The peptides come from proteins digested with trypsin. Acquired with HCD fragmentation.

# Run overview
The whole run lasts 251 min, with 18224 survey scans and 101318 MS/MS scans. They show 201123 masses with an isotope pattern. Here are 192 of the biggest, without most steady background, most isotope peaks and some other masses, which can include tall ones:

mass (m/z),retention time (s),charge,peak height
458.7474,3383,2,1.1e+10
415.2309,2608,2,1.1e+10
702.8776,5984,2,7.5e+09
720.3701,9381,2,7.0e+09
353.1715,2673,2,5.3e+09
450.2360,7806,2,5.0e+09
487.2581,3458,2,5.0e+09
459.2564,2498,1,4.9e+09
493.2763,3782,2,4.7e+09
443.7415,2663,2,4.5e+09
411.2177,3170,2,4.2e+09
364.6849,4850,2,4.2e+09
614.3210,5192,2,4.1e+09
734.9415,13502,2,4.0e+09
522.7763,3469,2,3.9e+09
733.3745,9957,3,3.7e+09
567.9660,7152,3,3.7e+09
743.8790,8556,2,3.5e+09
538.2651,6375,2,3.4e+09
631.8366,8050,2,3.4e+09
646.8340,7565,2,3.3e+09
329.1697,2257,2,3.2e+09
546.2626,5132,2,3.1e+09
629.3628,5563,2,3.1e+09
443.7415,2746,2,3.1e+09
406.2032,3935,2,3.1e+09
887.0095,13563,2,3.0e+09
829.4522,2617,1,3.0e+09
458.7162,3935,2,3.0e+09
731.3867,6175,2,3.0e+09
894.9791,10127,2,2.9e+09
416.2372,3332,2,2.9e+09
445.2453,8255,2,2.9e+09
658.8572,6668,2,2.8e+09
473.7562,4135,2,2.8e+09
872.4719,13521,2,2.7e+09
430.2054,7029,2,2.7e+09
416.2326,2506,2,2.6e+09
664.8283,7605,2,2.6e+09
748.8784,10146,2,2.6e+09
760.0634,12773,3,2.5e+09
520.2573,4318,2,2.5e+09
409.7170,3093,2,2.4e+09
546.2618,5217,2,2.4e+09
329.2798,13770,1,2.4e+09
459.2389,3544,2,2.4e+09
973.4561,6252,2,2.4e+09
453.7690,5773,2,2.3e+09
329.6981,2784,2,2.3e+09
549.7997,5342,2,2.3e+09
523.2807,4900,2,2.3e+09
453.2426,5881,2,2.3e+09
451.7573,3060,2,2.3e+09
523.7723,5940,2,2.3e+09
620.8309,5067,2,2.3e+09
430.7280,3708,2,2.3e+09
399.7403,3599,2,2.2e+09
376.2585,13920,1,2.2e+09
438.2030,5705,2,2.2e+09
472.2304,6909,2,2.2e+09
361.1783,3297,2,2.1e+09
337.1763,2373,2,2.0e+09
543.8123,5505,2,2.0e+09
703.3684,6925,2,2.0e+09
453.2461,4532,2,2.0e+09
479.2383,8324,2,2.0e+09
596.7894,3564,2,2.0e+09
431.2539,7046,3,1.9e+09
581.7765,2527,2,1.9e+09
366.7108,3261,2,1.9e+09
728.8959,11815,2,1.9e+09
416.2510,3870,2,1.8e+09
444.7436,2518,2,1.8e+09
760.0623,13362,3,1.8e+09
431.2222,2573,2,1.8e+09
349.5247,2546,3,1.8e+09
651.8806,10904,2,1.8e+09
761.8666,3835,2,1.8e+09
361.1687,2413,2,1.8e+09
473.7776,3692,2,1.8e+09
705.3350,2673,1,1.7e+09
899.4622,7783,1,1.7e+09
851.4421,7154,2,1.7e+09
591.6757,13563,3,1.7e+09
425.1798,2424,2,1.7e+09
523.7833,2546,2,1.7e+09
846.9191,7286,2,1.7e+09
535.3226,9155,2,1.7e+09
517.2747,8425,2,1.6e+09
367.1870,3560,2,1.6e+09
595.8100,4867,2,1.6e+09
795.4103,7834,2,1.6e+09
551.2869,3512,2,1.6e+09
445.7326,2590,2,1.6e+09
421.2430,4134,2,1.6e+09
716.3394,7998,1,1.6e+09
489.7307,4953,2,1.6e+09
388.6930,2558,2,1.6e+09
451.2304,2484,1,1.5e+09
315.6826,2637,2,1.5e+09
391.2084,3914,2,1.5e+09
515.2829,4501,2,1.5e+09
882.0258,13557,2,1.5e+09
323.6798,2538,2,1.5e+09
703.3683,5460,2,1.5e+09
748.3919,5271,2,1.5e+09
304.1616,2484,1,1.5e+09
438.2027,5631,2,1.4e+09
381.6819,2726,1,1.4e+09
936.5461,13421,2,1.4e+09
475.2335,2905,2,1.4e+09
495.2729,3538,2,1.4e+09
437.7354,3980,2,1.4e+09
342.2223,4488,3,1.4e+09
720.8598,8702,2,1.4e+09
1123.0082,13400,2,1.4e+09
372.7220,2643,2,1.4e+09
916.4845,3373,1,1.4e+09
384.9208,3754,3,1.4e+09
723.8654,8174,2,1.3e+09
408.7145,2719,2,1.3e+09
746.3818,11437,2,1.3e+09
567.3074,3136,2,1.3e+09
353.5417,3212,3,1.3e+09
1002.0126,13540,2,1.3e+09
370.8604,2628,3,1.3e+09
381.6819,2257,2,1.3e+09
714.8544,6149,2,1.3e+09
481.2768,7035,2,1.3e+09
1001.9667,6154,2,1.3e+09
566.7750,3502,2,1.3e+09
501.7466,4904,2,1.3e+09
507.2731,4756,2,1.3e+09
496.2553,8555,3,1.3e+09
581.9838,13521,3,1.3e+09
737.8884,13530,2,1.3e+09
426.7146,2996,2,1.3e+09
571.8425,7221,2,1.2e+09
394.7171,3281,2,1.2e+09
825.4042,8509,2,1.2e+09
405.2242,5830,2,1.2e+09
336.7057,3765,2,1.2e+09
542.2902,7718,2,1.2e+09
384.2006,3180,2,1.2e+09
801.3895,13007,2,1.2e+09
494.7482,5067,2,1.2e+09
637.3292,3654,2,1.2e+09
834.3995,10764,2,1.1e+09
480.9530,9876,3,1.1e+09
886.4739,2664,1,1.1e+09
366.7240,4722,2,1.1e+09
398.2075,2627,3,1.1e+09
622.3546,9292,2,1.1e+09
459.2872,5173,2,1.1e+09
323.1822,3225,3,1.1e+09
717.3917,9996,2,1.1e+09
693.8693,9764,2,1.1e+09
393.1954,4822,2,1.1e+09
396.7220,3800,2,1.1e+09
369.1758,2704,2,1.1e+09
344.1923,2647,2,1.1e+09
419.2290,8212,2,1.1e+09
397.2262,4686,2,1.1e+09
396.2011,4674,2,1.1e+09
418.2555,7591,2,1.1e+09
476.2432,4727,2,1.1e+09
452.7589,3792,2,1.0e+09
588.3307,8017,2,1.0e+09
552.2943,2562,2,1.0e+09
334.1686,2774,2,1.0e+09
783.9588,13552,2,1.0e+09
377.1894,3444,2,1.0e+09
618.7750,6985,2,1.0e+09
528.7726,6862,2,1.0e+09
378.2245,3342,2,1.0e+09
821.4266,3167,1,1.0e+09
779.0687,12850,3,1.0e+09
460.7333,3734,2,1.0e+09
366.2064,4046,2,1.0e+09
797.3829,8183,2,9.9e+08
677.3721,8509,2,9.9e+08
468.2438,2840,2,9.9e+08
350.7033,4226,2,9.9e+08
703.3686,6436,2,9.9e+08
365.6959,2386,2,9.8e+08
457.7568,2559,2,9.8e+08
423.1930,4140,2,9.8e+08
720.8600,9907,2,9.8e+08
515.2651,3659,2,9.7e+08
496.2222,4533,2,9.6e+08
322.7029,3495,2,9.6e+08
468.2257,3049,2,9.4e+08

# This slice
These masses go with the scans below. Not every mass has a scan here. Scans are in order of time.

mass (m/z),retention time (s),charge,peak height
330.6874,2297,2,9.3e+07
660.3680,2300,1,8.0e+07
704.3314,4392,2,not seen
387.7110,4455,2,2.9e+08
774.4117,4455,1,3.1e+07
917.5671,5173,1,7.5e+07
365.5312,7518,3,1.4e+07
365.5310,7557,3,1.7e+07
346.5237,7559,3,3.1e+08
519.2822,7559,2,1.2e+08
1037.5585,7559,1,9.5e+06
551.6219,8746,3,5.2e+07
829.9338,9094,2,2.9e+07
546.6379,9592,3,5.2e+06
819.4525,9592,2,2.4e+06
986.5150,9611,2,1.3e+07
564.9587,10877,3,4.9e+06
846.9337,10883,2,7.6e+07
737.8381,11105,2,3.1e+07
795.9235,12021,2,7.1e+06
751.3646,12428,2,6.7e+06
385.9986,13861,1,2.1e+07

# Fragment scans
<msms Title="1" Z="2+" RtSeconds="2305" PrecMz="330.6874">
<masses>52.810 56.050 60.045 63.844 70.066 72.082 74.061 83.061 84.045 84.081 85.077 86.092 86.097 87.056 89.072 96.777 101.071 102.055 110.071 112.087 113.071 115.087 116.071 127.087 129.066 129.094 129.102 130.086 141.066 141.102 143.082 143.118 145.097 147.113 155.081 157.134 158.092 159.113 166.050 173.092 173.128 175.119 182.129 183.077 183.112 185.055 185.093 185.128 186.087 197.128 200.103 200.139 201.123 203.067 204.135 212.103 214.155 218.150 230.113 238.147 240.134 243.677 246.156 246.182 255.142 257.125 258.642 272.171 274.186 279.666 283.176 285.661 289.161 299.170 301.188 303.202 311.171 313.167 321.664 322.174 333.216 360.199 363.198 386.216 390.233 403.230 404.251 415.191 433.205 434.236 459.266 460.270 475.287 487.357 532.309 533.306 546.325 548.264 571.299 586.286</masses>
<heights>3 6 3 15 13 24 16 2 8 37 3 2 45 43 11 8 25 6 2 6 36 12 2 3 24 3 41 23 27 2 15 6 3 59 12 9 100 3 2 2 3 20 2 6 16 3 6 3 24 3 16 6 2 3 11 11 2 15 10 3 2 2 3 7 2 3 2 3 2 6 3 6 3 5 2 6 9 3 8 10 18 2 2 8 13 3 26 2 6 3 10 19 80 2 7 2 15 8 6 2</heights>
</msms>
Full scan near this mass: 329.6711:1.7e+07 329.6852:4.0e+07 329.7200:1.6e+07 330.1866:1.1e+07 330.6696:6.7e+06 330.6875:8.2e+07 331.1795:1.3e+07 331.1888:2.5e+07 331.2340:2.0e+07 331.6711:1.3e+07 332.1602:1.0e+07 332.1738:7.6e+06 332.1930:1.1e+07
Explained peaks:
y1	147.11
y2	246.18
y3	333.22
y4	404.25
y5	475.29
y5(2+)	238.15
y6	546.33
b2	186.09
b3	257.13
b5	415.19
y1-H2O	129.10
y1-NH3	130.09
a1	87.06
a2	158.09
parent-NH3(2+)	322.17
internal AAS-H2O	212.10
internal AAS	230.11
immonium S	60.05
immonium V	72.08
immonium K-NH3	84.08
Candidate: [Carbamidomethyl]-GAAASVK
Estimated confidence: probable, 85%

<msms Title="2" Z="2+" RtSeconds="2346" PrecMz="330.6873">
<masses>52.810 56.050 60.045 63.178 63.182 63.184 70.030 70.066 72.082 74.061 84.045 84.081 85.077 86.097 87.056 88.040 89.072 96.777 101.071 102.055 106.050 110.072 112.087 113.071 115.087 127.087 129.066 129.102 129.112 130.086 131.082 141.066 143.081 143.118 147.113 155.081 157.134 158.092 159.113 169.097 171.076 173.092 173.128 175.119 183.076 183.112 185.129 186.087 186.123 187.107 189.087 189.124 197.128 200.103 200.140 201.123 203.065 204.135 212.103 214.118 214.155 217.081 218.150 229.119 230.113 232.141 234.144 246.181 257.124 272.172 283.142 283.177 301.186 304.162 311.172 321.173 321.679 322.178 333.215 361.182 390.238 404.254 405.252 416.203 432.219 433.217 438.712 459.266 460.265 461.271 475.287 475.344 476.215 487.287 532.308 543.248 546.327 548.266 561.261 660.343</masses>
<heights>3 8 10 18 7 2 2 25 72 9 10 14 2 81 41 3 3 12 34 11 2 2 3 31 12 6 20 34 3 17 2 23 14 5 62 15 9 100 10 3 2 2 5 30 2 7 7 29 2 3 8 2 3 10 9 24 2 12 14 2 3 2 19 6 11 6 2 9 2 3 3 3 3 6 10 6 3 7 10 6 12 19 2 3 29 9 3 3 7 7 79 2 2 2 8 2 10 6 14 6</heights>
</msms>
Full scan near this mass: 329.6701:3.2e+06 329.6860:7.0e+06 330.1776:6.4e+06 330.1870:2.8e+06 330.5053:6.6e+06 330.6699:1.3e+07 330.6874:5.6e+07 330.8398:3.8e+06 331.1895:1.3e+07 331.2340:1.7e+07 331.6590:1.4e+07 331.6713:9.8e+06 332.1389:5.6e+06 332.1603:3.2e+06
Same precursor as scan 1. Recurring here: that scan's b2, b3, y1, y2, y3, y4, y5 and y6.
Explained peaks:
y1	147.11
y2	246.18
y3	333.22
y4	404.25
y5	475.29
y6	546.33
b2	186.09
b3	257.12
y1-H2O	129.10
y1-NH3	130.09
a1	87.06
a2	158.09
parent-H2O(2+)	321.68
parent-NH3(2+)	322.18
internal AAS-H2O	212.10
internal AAA	214.12
internal AAS	230.11
immonium S	60.05
immonium V	72.08
immonium K-NH3	84.08
Candidate: [Carbamidomethyl]-GAAASVK
Estimated confidence: probable, 85%

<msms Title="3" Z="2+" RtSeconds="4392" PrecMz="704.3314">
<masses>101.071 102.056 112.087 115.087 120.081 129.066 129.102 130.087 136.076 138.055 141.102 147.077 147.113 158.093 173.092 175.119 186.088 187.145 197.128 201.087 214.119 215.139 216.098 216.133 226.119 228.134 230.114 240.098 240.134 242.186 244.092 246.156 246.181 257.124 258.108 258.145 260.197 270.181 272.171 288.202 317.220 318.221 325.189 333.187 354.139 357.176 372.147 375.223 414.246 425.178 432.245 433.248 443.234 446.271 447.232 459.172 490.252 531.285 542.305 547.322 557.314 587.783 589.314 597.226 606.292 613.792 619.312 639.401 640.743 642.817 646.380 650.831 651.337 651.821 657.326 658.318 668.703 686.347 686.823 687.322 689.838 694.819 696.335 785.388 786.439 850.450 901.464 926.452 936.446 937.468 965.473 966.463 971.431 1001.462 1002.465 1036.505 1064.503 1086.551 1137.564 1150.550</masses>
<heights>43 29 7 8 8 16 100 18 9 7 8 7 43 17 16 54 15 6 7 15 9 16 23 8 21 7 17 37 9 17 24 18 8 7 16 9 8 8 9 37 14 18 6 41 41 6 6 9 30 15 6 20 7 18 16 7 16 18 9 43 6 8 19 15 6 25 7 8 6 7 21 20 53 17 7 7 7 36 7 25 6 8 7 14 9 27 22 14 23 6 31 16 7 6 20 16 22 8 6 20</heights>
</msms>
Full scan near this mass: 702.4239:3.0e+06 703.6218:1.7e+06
Explained peaks:
y1	175.12
y2	246.16
y3	333.19
y4	446.27
y5	547.32
y6	646.38
y8	850.45
y9	965.47
y10	1036.51
y11	1150.55
b2	258.11
b3	372.15
y1-NH3	158.09
y11-CH4SO	1086.55
b2-H2O	240.10
b3-H2O	354.14
b4-H2O	425.18
b6-H2O	597.23
a1	102.06
a2	230.11
internal ADG	244.09
immonium Q	101.07
immonium R-NH3	112.09
Candidate: EQNADGM[Oxidation]VTISAR
Estimated confidence: secure, 99%

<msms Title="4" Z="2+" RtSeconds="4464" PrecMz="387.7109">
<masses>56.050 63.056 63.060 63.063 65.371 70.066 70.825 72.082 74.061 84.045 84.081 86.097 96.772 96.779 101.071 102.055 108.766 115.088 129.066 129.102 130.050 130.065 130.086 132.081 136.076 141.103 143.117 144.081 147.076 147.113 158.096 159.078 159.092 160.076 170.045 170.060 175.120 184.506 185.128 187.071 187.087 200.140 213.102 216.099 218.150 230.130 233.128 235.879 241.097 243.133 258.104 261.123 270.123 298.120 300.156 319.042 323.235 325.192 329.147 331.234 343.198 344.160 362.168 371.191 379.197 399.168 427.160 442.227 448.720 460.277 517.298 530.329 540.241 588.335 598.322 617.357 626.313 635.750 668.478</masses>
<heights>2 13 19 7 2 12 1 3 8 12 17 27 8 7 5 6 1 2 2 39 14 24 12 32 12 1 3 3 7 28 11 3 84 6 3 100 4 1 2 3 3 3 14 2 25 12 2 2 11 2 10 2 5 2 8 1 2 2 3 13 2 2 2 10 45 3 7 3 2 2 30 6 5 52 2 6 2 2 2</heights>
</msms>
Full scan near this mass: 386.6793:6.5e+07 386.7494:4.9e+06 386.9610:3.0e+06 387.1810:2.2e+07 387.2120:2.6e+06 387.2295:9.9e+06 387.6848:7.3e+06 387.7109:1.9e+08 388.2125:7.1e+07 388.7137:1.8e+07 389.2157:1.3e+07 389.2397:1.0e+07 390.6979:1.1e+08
Explained peaks:
y1	147.11
y2	218.15
y3	331.23
y4	460.28
y5	517.30
y6	588.34
y1-H2O	129.10
y1-NH3	130.09
y2-H2O	200.14
a2	230.13
parent-NH3(2+)	379.20
internal GEL	300.16
internal AGEL	371.19
immonium E-H2O	84.05
immonium K-NH3	84.08
immonium L/I	86.10
immonium E	102.06
immonium W	159.09
Candidate: WAGELAK
Estimated confidence: secure, 99%

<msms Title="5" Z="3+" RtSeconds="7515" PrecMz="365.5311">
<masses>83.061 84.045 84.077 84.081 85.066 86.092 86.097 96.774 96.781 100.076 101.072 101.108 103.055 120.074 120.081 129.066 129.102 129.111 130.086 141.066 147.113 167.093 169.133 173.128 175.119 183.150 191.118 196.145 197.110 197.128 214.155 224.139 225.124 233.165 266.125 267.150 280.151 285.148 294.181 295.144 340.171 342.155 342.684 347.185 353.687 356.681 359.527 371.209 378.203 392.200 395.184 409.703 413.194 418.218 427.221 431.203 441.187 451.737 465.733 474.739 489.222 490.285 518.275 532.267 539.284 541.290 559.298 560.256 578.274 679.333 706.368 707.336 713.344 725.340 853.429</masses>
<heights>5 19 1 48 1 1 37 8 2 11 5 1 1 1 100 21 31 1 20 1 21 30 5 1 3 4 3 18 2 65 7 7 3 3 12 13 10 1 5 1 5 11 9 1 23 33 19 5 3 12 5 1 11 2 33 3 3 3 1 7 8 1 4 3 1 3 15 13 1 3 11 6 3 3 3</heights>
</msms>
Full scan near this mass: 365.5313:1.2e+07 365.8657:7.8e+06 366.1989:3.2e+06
Explained peaks:
y1	147.11
y2	294.18
y4	559.30
y4(2+)	280.15
y5	706.37
y5(2+)	353.69
y6	853.43
y6(2+)	427.22
y6(3+)	285.15
b7(2+)	474.74
y1-H2O	129.10
y1-NH3	130.09
y4-H2O	541.29
b2-H2O	224.14
b2-NH3	225.12
b3-H2O	371.21
b4-H2O	518.28
b5-NH3	713.34
b5-H2O(2+)	356.68
b6-H2O(2+)	392.20
b7-H2O(2+)	465.73
a1	101.07
a2	214.16
parent-H2O(3+)	359.53
internal H[Carbamidomethyl]A	266.13
internal FF-CO	267.15
internal FF	295.14
internal FH[Carbamidomethyl]	342.16
internal FH[Carbamidomethyl]A	413.19
internal FFH[Carbamidomethyl]	489.22
immonium Q-NH3	84.05
immonium K-NH3	84.08
immonium L/I	86.10
immonium K	101.11
immonium F	120.08
Candidate: QIFFH[Carbamidomethyl]AFK
Estimated confidence: favoured, 75%

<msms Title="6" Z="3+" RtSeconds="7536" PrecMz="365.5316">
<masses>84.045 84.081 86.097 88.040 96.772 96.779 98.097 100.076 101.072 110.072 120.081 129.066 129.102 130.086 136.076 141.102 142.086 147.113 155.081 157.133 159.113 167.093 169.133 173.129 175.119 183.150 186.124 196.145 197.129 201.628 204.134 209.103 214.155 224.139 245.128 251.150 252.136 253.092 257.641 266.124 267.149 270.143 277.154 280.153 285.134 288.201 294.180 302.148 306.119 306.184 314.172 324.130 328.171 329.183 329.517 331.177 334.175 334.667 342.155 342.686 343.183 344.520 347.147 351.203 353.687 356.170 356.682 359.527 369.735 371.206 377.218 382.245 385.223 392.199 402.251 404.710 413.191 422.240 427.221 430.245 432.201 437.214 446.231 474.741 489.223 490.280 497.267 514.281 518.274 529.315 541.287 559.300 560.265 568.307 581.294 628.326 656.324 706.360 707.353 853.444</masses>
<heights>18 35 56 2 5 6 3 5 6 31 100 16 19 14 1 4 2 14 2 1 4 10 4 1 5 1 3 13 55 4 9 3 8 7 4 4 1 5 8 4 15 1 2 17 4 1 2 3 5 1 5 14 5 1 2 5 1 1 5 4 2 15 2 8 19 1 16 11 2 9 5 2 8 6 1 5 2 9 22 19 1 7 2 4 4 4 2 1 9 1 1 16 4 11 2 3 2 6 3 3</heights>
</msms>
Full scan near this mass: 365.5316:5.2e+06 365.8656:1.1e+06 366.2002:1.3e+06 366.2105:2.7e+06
Explained peaks: no ion series assigned
Candidate: no reliable match

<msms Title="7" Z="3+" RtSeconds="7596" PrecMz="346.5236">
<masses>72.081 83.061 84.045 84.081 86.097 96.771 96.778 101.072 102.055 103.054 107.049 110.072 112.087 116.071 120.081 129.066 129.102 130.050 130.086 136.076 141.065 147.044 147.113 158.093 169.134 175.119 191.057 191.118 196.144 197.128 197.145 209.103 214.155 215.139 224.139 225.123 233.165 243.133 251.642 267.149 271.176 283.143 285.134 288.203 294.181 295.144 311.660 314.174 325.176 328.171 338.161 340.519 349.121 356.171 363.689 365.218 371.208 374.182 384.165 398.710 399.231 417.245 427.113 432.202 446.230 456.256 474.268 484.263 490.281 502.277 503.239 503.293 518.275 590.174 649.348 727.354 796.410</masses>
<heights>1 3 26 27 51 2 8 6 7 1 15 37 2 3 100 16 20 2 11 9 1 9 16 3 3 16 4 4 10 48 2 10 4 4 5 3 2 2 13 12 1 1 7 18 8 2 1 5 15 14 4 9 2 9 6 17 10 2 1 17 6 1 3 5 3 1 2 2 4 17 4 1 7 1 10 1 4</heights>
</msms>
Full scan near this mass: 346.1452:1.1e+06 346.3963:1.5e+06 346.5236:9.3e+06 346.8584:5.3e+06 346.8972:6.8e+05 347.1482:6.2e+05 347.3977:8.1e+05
Explained peaks:
y1	147.11
y2	294.18
y3	365.22
y4	502.28
y4(2+)	251.64
y5	649.35
y5(2+)	325.18
y6	796.41
y6(2+)	398.71
b7(2+)	446.23
y1-H2O	129.10
y1-NH3	130.09
y4-H2O	484.26
b2-H2O	224.14
b2-NH3	225.12
b3-H2O	371.21
b4-H2O	518.28
b5-H2O(2+)	328.17
b6-NH3	727.35
b6-H2O(2+)	363.69
a1	101.07
a2	214.16
parent-H2O(3+)	340.52
internal HA	209.10
internal FF-CO	267.15
internal FH	285.13
internal FF	295.14
internal FHA	356.17
internal FFH	432.20
internal FFHA	503.24
immonium Q-NH3	84.05
immonium K-NH3	84.08
immonium L/I	86.10
immonium H	110.07
immonium F	120.08
Candidate: QIFFHAFK
Estimated confidence: secure, 99%

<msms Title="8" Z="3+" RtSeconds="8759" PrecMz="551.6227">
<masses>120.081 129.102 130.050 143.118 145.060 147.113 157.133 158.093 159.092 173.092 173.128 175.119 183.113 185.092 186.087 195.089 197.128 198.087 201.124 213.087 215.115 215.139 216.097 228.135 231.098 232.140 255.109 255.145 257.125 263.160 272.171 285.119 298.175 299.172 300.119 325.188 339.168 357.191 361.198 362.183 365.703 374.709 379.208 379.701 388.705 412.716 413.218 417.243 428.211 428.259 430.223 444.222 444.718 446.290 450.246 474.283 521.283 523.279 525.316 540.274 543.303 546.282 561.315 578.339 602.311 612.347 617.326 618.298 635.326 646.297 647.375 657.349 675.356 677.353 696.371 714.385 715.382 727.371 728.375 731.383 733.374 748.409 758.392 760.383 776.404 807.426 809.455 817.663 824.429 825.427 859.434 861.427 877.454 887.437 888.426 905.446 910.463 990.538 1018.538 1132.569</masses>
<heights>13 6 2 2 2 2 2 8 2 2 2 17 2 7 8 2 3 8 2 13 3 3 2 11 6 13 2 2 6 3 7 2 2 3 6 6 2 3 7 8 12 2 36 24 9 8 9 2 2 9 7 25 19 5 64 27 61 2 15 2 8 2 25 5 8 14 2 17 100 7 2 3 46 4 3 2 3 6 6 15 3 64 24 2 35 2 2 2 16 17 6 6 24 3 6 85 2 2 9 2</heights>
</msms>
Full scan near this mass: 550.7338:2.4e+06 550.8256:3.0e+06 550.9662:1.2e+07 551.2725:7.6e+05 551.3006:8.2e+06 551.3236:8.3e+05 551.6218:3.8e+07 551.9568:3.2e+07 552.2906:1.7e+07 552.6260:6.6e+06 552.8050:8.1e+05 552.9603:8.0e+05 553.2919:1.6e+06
Explained peaks:
y1	175.12
y2	232.14
y3	379.21
y4	450.25
y5	521.28
y6	635.33
y7	748.41
y7(2+)	374.71
y8	877.45
b3	361.20
b4	474.28
b5	561.32
b6	675.36
b7	776.40
b7(2+)	388.71
b8	905.45
b9	1018.54
b10	1132.57
b11(2+)	602.31
y1-NH3	158.09
y2-NH3	215.12
y3-NH3	362.18
y6-NH3	618.30
y7-NH3	731.38
y8-H2O	859.43
y8-H2O(2+)	430.22
b5-H2O	543.30
b6-H2O	657.35
b7-H2O	758.39
b7-H2O(2+)	379.70
b8-H2O	887.44
b8-NH3	888.43
b8-H2O(2+)	444.22
b8-NH3(2+)	444.72
a4	446.29
a9	990.54
internal LS-CO	173.13
internal LS-H2O	183.11
internal NA	186.09
internal NT-H2O	198.09
internal LS	201.12
internal TE-H2O	213.09
internal NT	216.10
internal LN	228.14
internal TE	231.10
internal NAA	257.13
internal LNA	299.17
internal ELNA	428.21
immonium F	120.08
Candidate: GRFLSNTELNAAFGR
Estimated confidence: secure, 99%

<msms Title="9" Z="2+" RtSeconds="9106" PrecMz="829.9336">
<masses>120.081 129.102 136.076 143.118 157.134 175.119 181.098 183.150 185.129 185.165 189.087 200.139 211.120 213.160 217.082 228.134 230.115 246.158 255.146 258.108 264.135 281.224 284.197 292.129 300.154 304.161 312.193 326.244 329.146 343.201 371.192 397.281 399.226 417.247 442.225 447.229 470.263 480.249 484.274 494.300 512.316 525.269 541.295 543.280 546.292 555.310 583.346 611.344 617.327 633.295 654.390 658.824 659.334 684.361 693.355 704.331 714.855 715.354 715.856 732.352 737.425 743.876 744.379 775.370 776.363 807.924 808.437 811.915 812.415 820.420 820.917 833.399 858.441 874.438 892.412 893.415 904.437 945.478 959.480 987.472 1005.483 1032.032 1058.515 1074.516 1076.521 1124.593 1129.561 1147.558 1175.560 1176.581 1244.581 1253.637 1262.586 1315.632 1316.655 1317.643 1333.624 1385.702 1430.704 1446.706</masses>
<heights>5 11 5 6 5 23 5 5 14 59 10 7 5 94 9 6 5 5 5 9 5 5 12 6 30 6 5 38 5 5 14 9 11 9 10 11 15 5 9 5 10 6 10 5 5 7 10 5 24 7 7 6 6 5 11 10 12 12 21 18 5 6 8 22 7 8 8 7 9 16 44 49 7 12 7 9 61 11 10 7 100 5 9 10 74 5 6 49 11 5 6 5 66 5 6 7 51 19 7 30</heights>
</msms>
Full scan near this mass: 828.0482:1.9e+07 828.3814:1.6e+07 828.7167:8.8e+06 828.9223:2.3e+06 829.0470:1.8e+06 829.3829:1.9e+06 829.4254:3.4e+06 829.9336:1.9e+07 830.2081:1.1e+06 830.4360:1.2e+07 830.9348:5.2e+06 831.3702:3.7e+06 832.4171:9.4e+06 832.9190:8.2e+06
Explained peaks:
y1	175.12
y2	304.16
y3	417.25
y5	617.33
y6	732.35
y7	833.40
y8	904.44
y9	1005.48
y10	1076.52
y11	1147.56
y12	1262.59
y13	1333.62
y14	1446.71
b2	213.16
b3	326.24
b4	397.28
b6	583.35
y4-NH3	543.28
y9-H2O	987.47
y10-H2O	1058.52
y12-H2O	1244.58
y14-H2O(2+)	714.86
b5-H2O	494.30
b8-H2O	737.43
a2	185.17
internal LA-CO	157.13
internal LA	185.13
internal TD-CO	189.09
internal TD	217.08
internal ADA	258.11
internal VLA	284.20
internal LAD	300.15
internal ADAA	329.15
internal LADA	371.19
internal VLAD	399.23
y14-H2O(2+) iso1	715.35
y14-H2O(2+) iso2	715.86
Candidate: LVLADAATATDGE[Methyl]LER
Estimated confidence: favoured, 80%

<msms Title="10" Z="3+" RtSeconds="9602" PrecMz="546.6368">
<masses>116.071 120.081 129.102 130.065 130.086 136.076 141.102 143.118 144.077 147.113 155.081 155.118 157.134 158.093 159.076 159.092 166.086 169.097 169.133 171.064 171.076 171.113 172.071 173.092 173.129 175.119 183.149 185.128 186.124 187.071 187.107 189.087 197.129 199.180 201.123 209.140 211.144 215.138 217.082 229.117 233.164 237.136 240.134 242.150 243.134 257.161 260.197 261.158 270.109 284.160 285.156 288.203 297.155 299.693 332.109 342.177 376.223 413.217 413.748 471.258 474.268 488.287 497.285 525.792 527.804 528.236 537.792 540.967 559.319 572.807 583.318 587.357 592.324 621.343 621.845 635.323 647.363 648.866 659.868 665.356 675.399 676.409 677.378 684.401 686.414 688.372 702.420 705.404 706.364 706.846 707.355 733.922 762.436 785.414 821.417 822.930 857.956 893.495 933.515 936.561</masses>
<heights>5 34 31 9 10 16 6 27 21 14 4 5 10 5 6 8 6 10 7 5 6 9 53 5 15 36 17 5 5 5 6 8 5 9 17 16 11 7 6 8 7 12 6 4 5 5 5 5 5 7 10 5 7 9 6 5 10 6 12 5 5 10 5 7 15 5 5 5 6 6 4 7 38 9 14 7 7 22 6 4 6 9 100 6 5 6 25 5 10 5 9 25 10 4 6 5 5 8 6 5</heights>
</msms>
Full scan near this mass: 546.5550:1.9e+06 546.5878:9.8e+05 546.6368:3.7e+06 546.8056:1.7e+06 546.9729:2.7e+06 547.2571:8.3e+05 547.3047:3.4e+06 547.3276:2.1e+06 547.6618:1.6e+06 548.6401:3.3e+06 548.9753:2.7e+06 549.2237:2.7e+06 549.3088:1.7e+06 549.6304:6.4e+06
Explained peaks:
y1	175.12
y5(2+)	299.69
y7(2+)	413.75
y8(2+)	471.26
y9(2+)	527.80
y10(2+)	592.32
y11(2+)	648.87
y12(2+)	677.38
y13(2+)	733.92
y14(2+)	762.44
b2	172.07
b3	285.16
b4	342.18
y1-NH3	158.09
y10-H2O(2+)	583.32
a2	144.08
a3	257.16
Candidate: [Carbamidomethyl]-GGLGIELDLDRVPAR
Estimated confidence: probable, 85%

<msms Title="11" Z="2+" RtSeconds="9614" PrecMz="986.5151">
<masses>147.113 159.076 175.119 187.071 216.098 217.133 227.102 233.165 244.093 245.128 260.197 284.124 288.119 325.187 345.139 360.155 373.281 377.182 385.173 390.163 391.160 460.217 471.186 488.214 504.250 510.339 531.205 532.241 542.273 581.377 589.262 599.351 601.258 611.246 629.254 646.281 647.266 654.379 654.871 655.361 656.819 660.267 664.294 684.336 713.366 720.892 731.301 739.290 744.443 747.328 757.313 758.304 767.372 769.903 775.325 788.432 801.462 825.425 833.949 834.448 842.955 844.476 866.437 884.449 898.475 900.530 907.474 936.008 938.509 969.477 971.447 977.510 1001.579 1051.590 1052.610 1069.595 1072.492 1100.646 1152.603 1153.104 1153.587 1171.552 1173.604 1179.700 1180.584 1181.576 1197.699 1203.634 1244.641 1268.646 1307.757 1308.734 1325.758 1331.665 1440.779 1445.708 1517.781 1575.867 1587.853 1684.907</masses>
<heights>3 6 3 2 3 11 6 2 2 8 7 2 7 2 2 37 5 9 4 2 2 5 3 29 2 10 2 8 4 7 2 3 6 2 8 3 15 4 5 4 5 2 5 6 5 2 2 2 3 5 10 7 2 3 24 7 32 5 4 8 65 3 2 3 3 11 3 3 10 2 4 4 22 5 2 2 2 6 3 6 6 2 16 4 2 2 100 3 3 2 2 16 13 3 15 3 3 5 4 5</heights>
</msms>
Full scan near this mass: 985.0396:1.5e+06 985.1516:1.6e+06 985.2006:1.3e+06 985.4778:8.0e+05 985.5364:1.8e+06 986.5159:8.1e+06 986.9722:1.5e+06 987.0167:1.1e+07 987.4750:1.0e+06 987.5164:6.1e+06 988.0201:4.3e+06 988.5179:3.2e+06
Explained peaks: no ion series assigned
Candidate: no reliable match

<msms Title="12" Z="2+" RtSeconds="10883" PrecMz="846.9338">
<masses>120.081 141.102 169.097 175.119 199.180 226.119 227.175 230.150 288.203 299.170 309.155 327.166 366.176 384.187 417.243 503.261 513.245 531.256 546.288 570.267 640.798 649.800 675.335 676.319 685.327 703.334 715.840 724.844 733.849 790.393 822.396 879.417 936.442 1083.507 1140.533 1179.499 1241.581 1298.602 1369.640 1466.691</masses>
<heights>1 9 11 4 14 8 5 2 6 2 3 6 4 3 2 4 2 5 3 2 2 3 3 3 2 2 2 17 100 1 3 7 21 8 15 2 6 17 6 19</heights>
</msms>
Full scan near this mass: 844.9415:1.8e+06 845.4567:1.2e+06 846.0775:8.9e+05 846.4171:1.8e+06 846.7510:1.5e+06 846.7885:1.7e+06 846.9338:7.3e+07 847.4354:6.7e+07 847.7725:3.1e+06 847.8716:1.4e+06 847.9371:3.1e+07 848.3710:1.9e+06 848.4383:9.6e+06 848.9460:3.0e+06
Explained peaks:
y1	175.12
y2	288.20
y3	417.24
y4	546.29
y5	675.34
y6	822.40
y7	879.42
y8	936.44
y9	1083.51
y10	1140.53
y11	1241.58
y12	1298.60
y12(2+)	649.80
y13	1369.64
y13(2+)	685.33
y14	1466.69
y14(2+)	733.85
y15(2+)	790.39
b2	227.18
y12-H2O(2+)	640.80
y13-H2O(2+)	676.32
y14-H2O(2+)	724.84
a2	199.18
internal PA-CO	141.10
internal PA	169.10
internal PAG	226.12
internal PAGT	327.17
internal PAGTG	384.19
internal PAGTGF	531.26
immonium F	120.08
Candidate: LIPAGTGFGGFEEELR
Estimated confidence: secure, 99%

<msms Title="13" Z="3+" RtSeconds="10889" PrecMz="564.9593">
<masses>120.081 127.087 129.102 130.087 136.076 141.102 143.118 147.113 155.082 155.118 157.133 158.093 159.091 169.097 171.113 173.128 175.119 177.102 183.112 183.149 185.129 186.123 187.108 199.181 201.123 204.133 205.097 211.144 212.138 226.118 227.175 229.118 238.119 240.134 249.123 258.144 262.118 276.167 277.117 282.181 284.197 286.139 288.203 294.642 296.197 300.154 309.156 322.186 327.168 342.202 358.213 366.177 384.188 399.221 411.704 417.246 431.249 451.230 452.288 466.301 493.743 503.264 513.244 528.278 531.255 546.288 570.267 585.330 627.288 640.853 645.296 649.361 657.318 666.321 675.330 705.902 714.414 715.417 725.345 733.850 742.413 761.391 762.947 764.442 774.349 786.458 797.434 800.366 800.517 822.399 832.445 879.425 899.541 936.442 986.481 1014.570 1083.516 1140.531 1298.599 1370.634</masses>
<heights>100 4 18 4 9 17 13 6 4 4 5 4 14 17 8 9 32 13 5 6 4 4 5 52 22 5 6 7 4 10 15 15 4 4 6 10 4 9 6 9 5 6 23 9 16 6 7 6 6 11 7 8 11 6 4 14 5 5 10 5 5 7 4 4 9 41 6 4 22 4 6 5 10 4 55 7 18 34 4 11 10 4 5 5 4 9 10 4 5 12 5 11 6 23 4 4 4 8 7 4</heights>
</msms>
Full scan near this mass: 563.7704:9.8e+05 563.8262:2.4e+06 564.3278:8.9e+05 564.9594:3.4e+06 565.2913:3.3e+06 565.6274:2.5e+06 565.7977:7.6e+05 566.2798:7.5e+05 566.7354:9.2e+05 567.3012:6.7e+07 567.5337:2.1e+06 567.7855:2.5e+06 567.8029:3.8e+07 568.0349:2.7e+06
Same neutral mass as scan 12, at another charge and at about the same time. The peaks in common include scan 12's y5, y6, y7, y8, y9, y10, y12 and y14(2+).
Explained peaks:
y1	175.12
y2	288.20
y3	417.25
y4	546.29
y5	675.33
y6	822.40
y6(2+)	411.70
y7	879.43
y8	936.44
y9	1083.52
y10	1140.53
y12	1298.60
y14(2+)	733.85
b2	227.18
b5	452.29
y1-NH3	158.09
y4-H2O	528.28
y5-H2O	657.32
a2	199.18
internal PA-CO	141.10
internal PA	169.10
internal GF-CO	177.10
internal IP-CO	183.15
internal GF	205.10
internal IP	211.14
internal PAG	226.12
internal FE-CO	249.12
internal GFG	262.12
internal FE	277.12
internal IPA	282.18
internal PAGT	327.17
internal PAGTG	384.19
internal PAGTGF	531.26
immonium F	120.08
Candidate: LIPAGTGFGGFEEELR
Estimated confidence: secure, 99%

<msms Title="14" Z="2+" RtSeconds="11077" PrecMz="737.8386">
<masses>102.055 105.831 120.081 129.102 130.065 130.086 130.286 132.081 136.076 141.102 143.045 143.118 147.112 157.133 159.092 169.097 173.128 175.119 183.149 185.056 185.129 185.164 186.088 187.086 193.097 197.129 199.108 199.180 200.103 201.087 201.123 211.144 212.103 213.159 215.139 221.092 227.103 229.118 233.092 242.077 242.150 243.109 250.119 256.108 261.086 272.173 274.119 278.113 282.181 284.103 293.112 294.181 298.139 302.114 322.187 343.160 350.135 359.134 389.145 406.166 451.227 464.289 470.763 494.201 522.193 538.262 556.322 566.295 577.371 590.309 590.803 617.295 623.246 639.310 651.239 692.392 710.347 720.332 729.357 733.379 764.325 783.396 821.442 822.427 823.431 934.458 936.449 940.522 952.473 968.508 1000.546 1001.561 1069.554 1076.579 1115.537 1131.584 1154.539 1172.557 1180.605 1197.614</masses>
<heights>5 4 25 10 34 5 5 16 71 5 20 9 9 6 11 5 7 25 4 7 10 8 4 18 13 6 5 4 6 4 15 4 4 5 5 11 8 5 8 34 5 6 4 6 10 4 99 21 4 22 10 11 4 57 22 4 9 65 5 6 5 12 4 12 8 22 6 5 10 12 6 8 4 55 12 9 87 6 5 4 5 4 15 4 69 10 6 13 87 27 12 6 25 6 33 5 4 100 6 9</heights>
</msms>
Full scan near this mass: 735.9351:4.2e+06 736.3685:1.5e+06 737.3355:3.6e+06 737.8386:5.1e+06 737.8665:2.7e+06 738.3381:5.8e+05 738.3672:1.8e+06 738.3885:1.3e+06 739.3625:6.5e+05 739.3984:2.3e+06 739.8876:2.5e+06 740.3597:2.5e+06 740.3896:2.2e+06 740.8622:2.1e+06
Explained peaks:
y1	175.12
y2	322.19
y3	451.23
y7	823.43
y8	952.47
y9	1115.54
y10	1172.56
b2	302.11
b3	359.13
b4	522.19
b5	651.24
y8-H2O	934.46
y10-H2O	1154.54
b2-H2O	284.10
a2	274.12
a4	494.20
a5	623.25
internal GY-CO	193.10
internal EV-CO	201.12
internal GY	221.09
internal EV	229.12
internal YE	293.11
internal GYE	350.14
immonium E	102.06
immonium F	120.08
immonium Y	136.08
immonium W	159.09
Candidate: DWGYEVATTEFR isolated at M+1
Estimated confidence: secure, 99%

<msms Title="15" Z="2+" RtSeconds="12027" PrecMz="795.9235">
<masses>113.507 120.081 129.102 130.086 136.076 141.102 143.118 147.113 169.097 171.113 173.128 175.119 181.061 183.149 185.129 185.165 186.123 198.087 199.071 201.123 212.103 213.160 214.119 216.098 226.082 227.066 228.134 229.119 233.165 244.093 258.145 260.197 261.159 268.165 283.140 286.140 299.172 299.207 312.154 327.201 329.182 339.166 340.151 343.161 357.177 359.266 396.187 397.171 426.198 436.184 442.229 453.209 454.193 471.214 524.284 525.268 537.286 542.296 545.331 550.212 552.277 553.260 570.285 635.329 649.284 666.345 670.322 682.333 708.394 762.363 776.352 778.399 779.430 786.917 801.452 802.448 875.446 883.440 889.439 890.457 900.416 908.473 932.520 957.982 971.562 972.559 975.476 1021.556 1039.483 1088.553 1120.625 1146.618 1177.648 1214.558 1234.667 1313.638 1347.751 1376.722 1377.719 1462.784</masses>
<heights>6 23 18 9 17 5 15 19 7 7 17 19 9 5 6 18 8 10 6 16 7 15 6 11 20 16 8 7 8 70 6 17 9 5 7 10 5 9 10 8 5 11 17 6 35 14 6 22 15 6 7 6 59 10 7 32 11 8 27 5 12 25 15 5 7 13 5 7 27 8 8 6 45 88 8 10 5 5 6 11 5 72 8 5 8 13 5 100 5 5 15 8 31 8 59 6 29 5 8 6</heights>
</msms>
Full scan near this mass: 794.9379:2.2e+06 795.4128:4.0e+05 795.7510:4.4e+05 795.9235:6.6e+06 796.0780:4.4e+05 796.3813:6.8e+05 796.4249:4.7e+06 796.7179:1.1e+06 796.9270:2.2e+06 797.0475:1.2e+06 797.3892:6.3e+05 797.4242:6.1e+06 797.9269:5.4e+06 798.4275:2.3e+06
Explained peaks: no ion series assigned
Candidate: not identified

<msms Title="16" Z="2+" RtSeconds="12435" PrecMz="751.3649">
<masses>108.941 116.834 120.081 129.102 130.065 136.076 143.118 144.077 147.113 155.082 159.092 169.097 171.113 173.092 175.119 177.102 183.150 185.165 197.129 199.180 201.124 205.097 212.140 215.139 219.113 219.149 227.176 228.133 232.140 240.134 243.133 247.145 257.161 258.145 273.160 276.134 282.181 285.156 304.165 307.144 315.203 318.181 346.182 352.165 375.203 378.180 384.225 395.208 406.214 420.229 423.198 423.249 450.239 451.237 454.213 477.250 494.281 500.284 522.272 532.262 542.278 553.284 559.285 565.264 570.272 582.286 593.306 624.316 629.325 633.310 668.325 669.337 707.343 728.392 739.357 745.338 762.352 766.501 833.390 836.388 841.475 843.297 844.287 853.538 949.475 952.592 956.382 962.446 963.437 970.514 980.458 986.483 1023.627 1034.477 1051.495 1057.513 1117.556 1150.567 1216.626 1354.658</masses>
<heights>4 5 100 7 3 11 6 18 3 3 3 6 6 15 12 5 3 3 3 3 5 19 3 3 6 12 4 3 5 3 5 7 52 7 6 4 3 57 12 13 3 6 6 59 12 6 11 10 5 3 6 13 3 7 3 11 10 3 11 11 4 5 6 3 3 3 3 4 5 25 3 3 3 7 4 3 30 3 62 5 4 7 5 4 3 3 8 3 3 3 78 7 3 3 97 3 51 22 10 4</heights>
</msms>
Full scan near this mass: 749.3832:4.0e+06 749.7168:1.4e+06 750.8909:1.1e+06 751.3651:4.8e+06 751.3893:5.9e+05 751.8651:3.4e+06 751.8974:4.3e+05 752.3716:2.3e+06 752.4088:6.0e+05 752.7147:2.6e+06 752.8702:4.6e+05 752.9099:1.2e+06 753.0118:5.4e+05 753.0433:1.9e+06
Explained peaks:
y1	175.12
y2	232.14
y3	346.18
y4	532.26
y5	633.31
y6	762.35
y7	833.39
y8	980.46
y9	1051.50
y10	1150.57
y12	1354.66
b2	205.10
b3	352.17
b4	451.24
b5	522.27
b6	669.34
y8-H2O	962.45
y8-NH3	963.44
y9-NH3	1034.48
a2	177.10
internal VA-CO	143.12
internal VA	171.11
internal AF	219.11
internal FV-CO	219.15
internal FV	247.15
internal GFV	304.17
internal FVA	318.18
internal GFVA	375.20
immonium F	120.08
immonium W	159.09
Candidate: FGFVAFAETWNGR
Estimated confidence: secure, 99%

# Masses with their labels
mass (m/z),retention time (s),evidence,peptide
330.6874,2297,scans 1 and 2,[Carbamidomethyl]-GAAASVK
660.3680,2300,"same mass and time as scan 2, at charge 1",[Carbamidomethyl]-GAAASVK
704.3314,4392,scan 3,EQNADGM[Oxidation]VTISAR
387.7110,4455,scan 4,WAGELAK
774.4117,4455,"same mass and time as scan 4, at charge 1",WAGELAK
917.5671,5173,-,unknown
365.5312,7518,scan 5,QIFFH[Carbamidomethyl]AFK (uncertain)
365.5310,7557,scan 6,unknown
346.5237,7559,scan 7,QIFFHAFK
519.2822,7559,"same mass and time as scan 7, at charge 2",QIFFHAFK
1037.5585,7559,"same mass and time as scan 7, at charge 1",QIFFHAFK
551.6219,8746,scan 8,GRFLSNTELNAAFGR
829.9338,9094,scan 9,LVLADAATATDGE[Methyl]LER (uncertain)
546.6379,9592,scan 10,[Carbamidomethyl]-GGLGIELDLDRVPAR
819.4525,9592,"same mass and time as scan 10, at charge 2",[Carbamidomethyl]-GGLGIELDLDRVPAR
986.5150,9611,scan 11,unknown
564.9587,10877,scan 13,LIPAGTGFGGFEEELR
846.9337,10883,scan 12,LIPAGTGFGGFEEELR
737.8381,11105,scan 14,DWGYEVATTEFR isolated at M+1
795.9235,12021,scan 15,unknown
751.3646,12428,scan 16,FGFVAFAETWNGR
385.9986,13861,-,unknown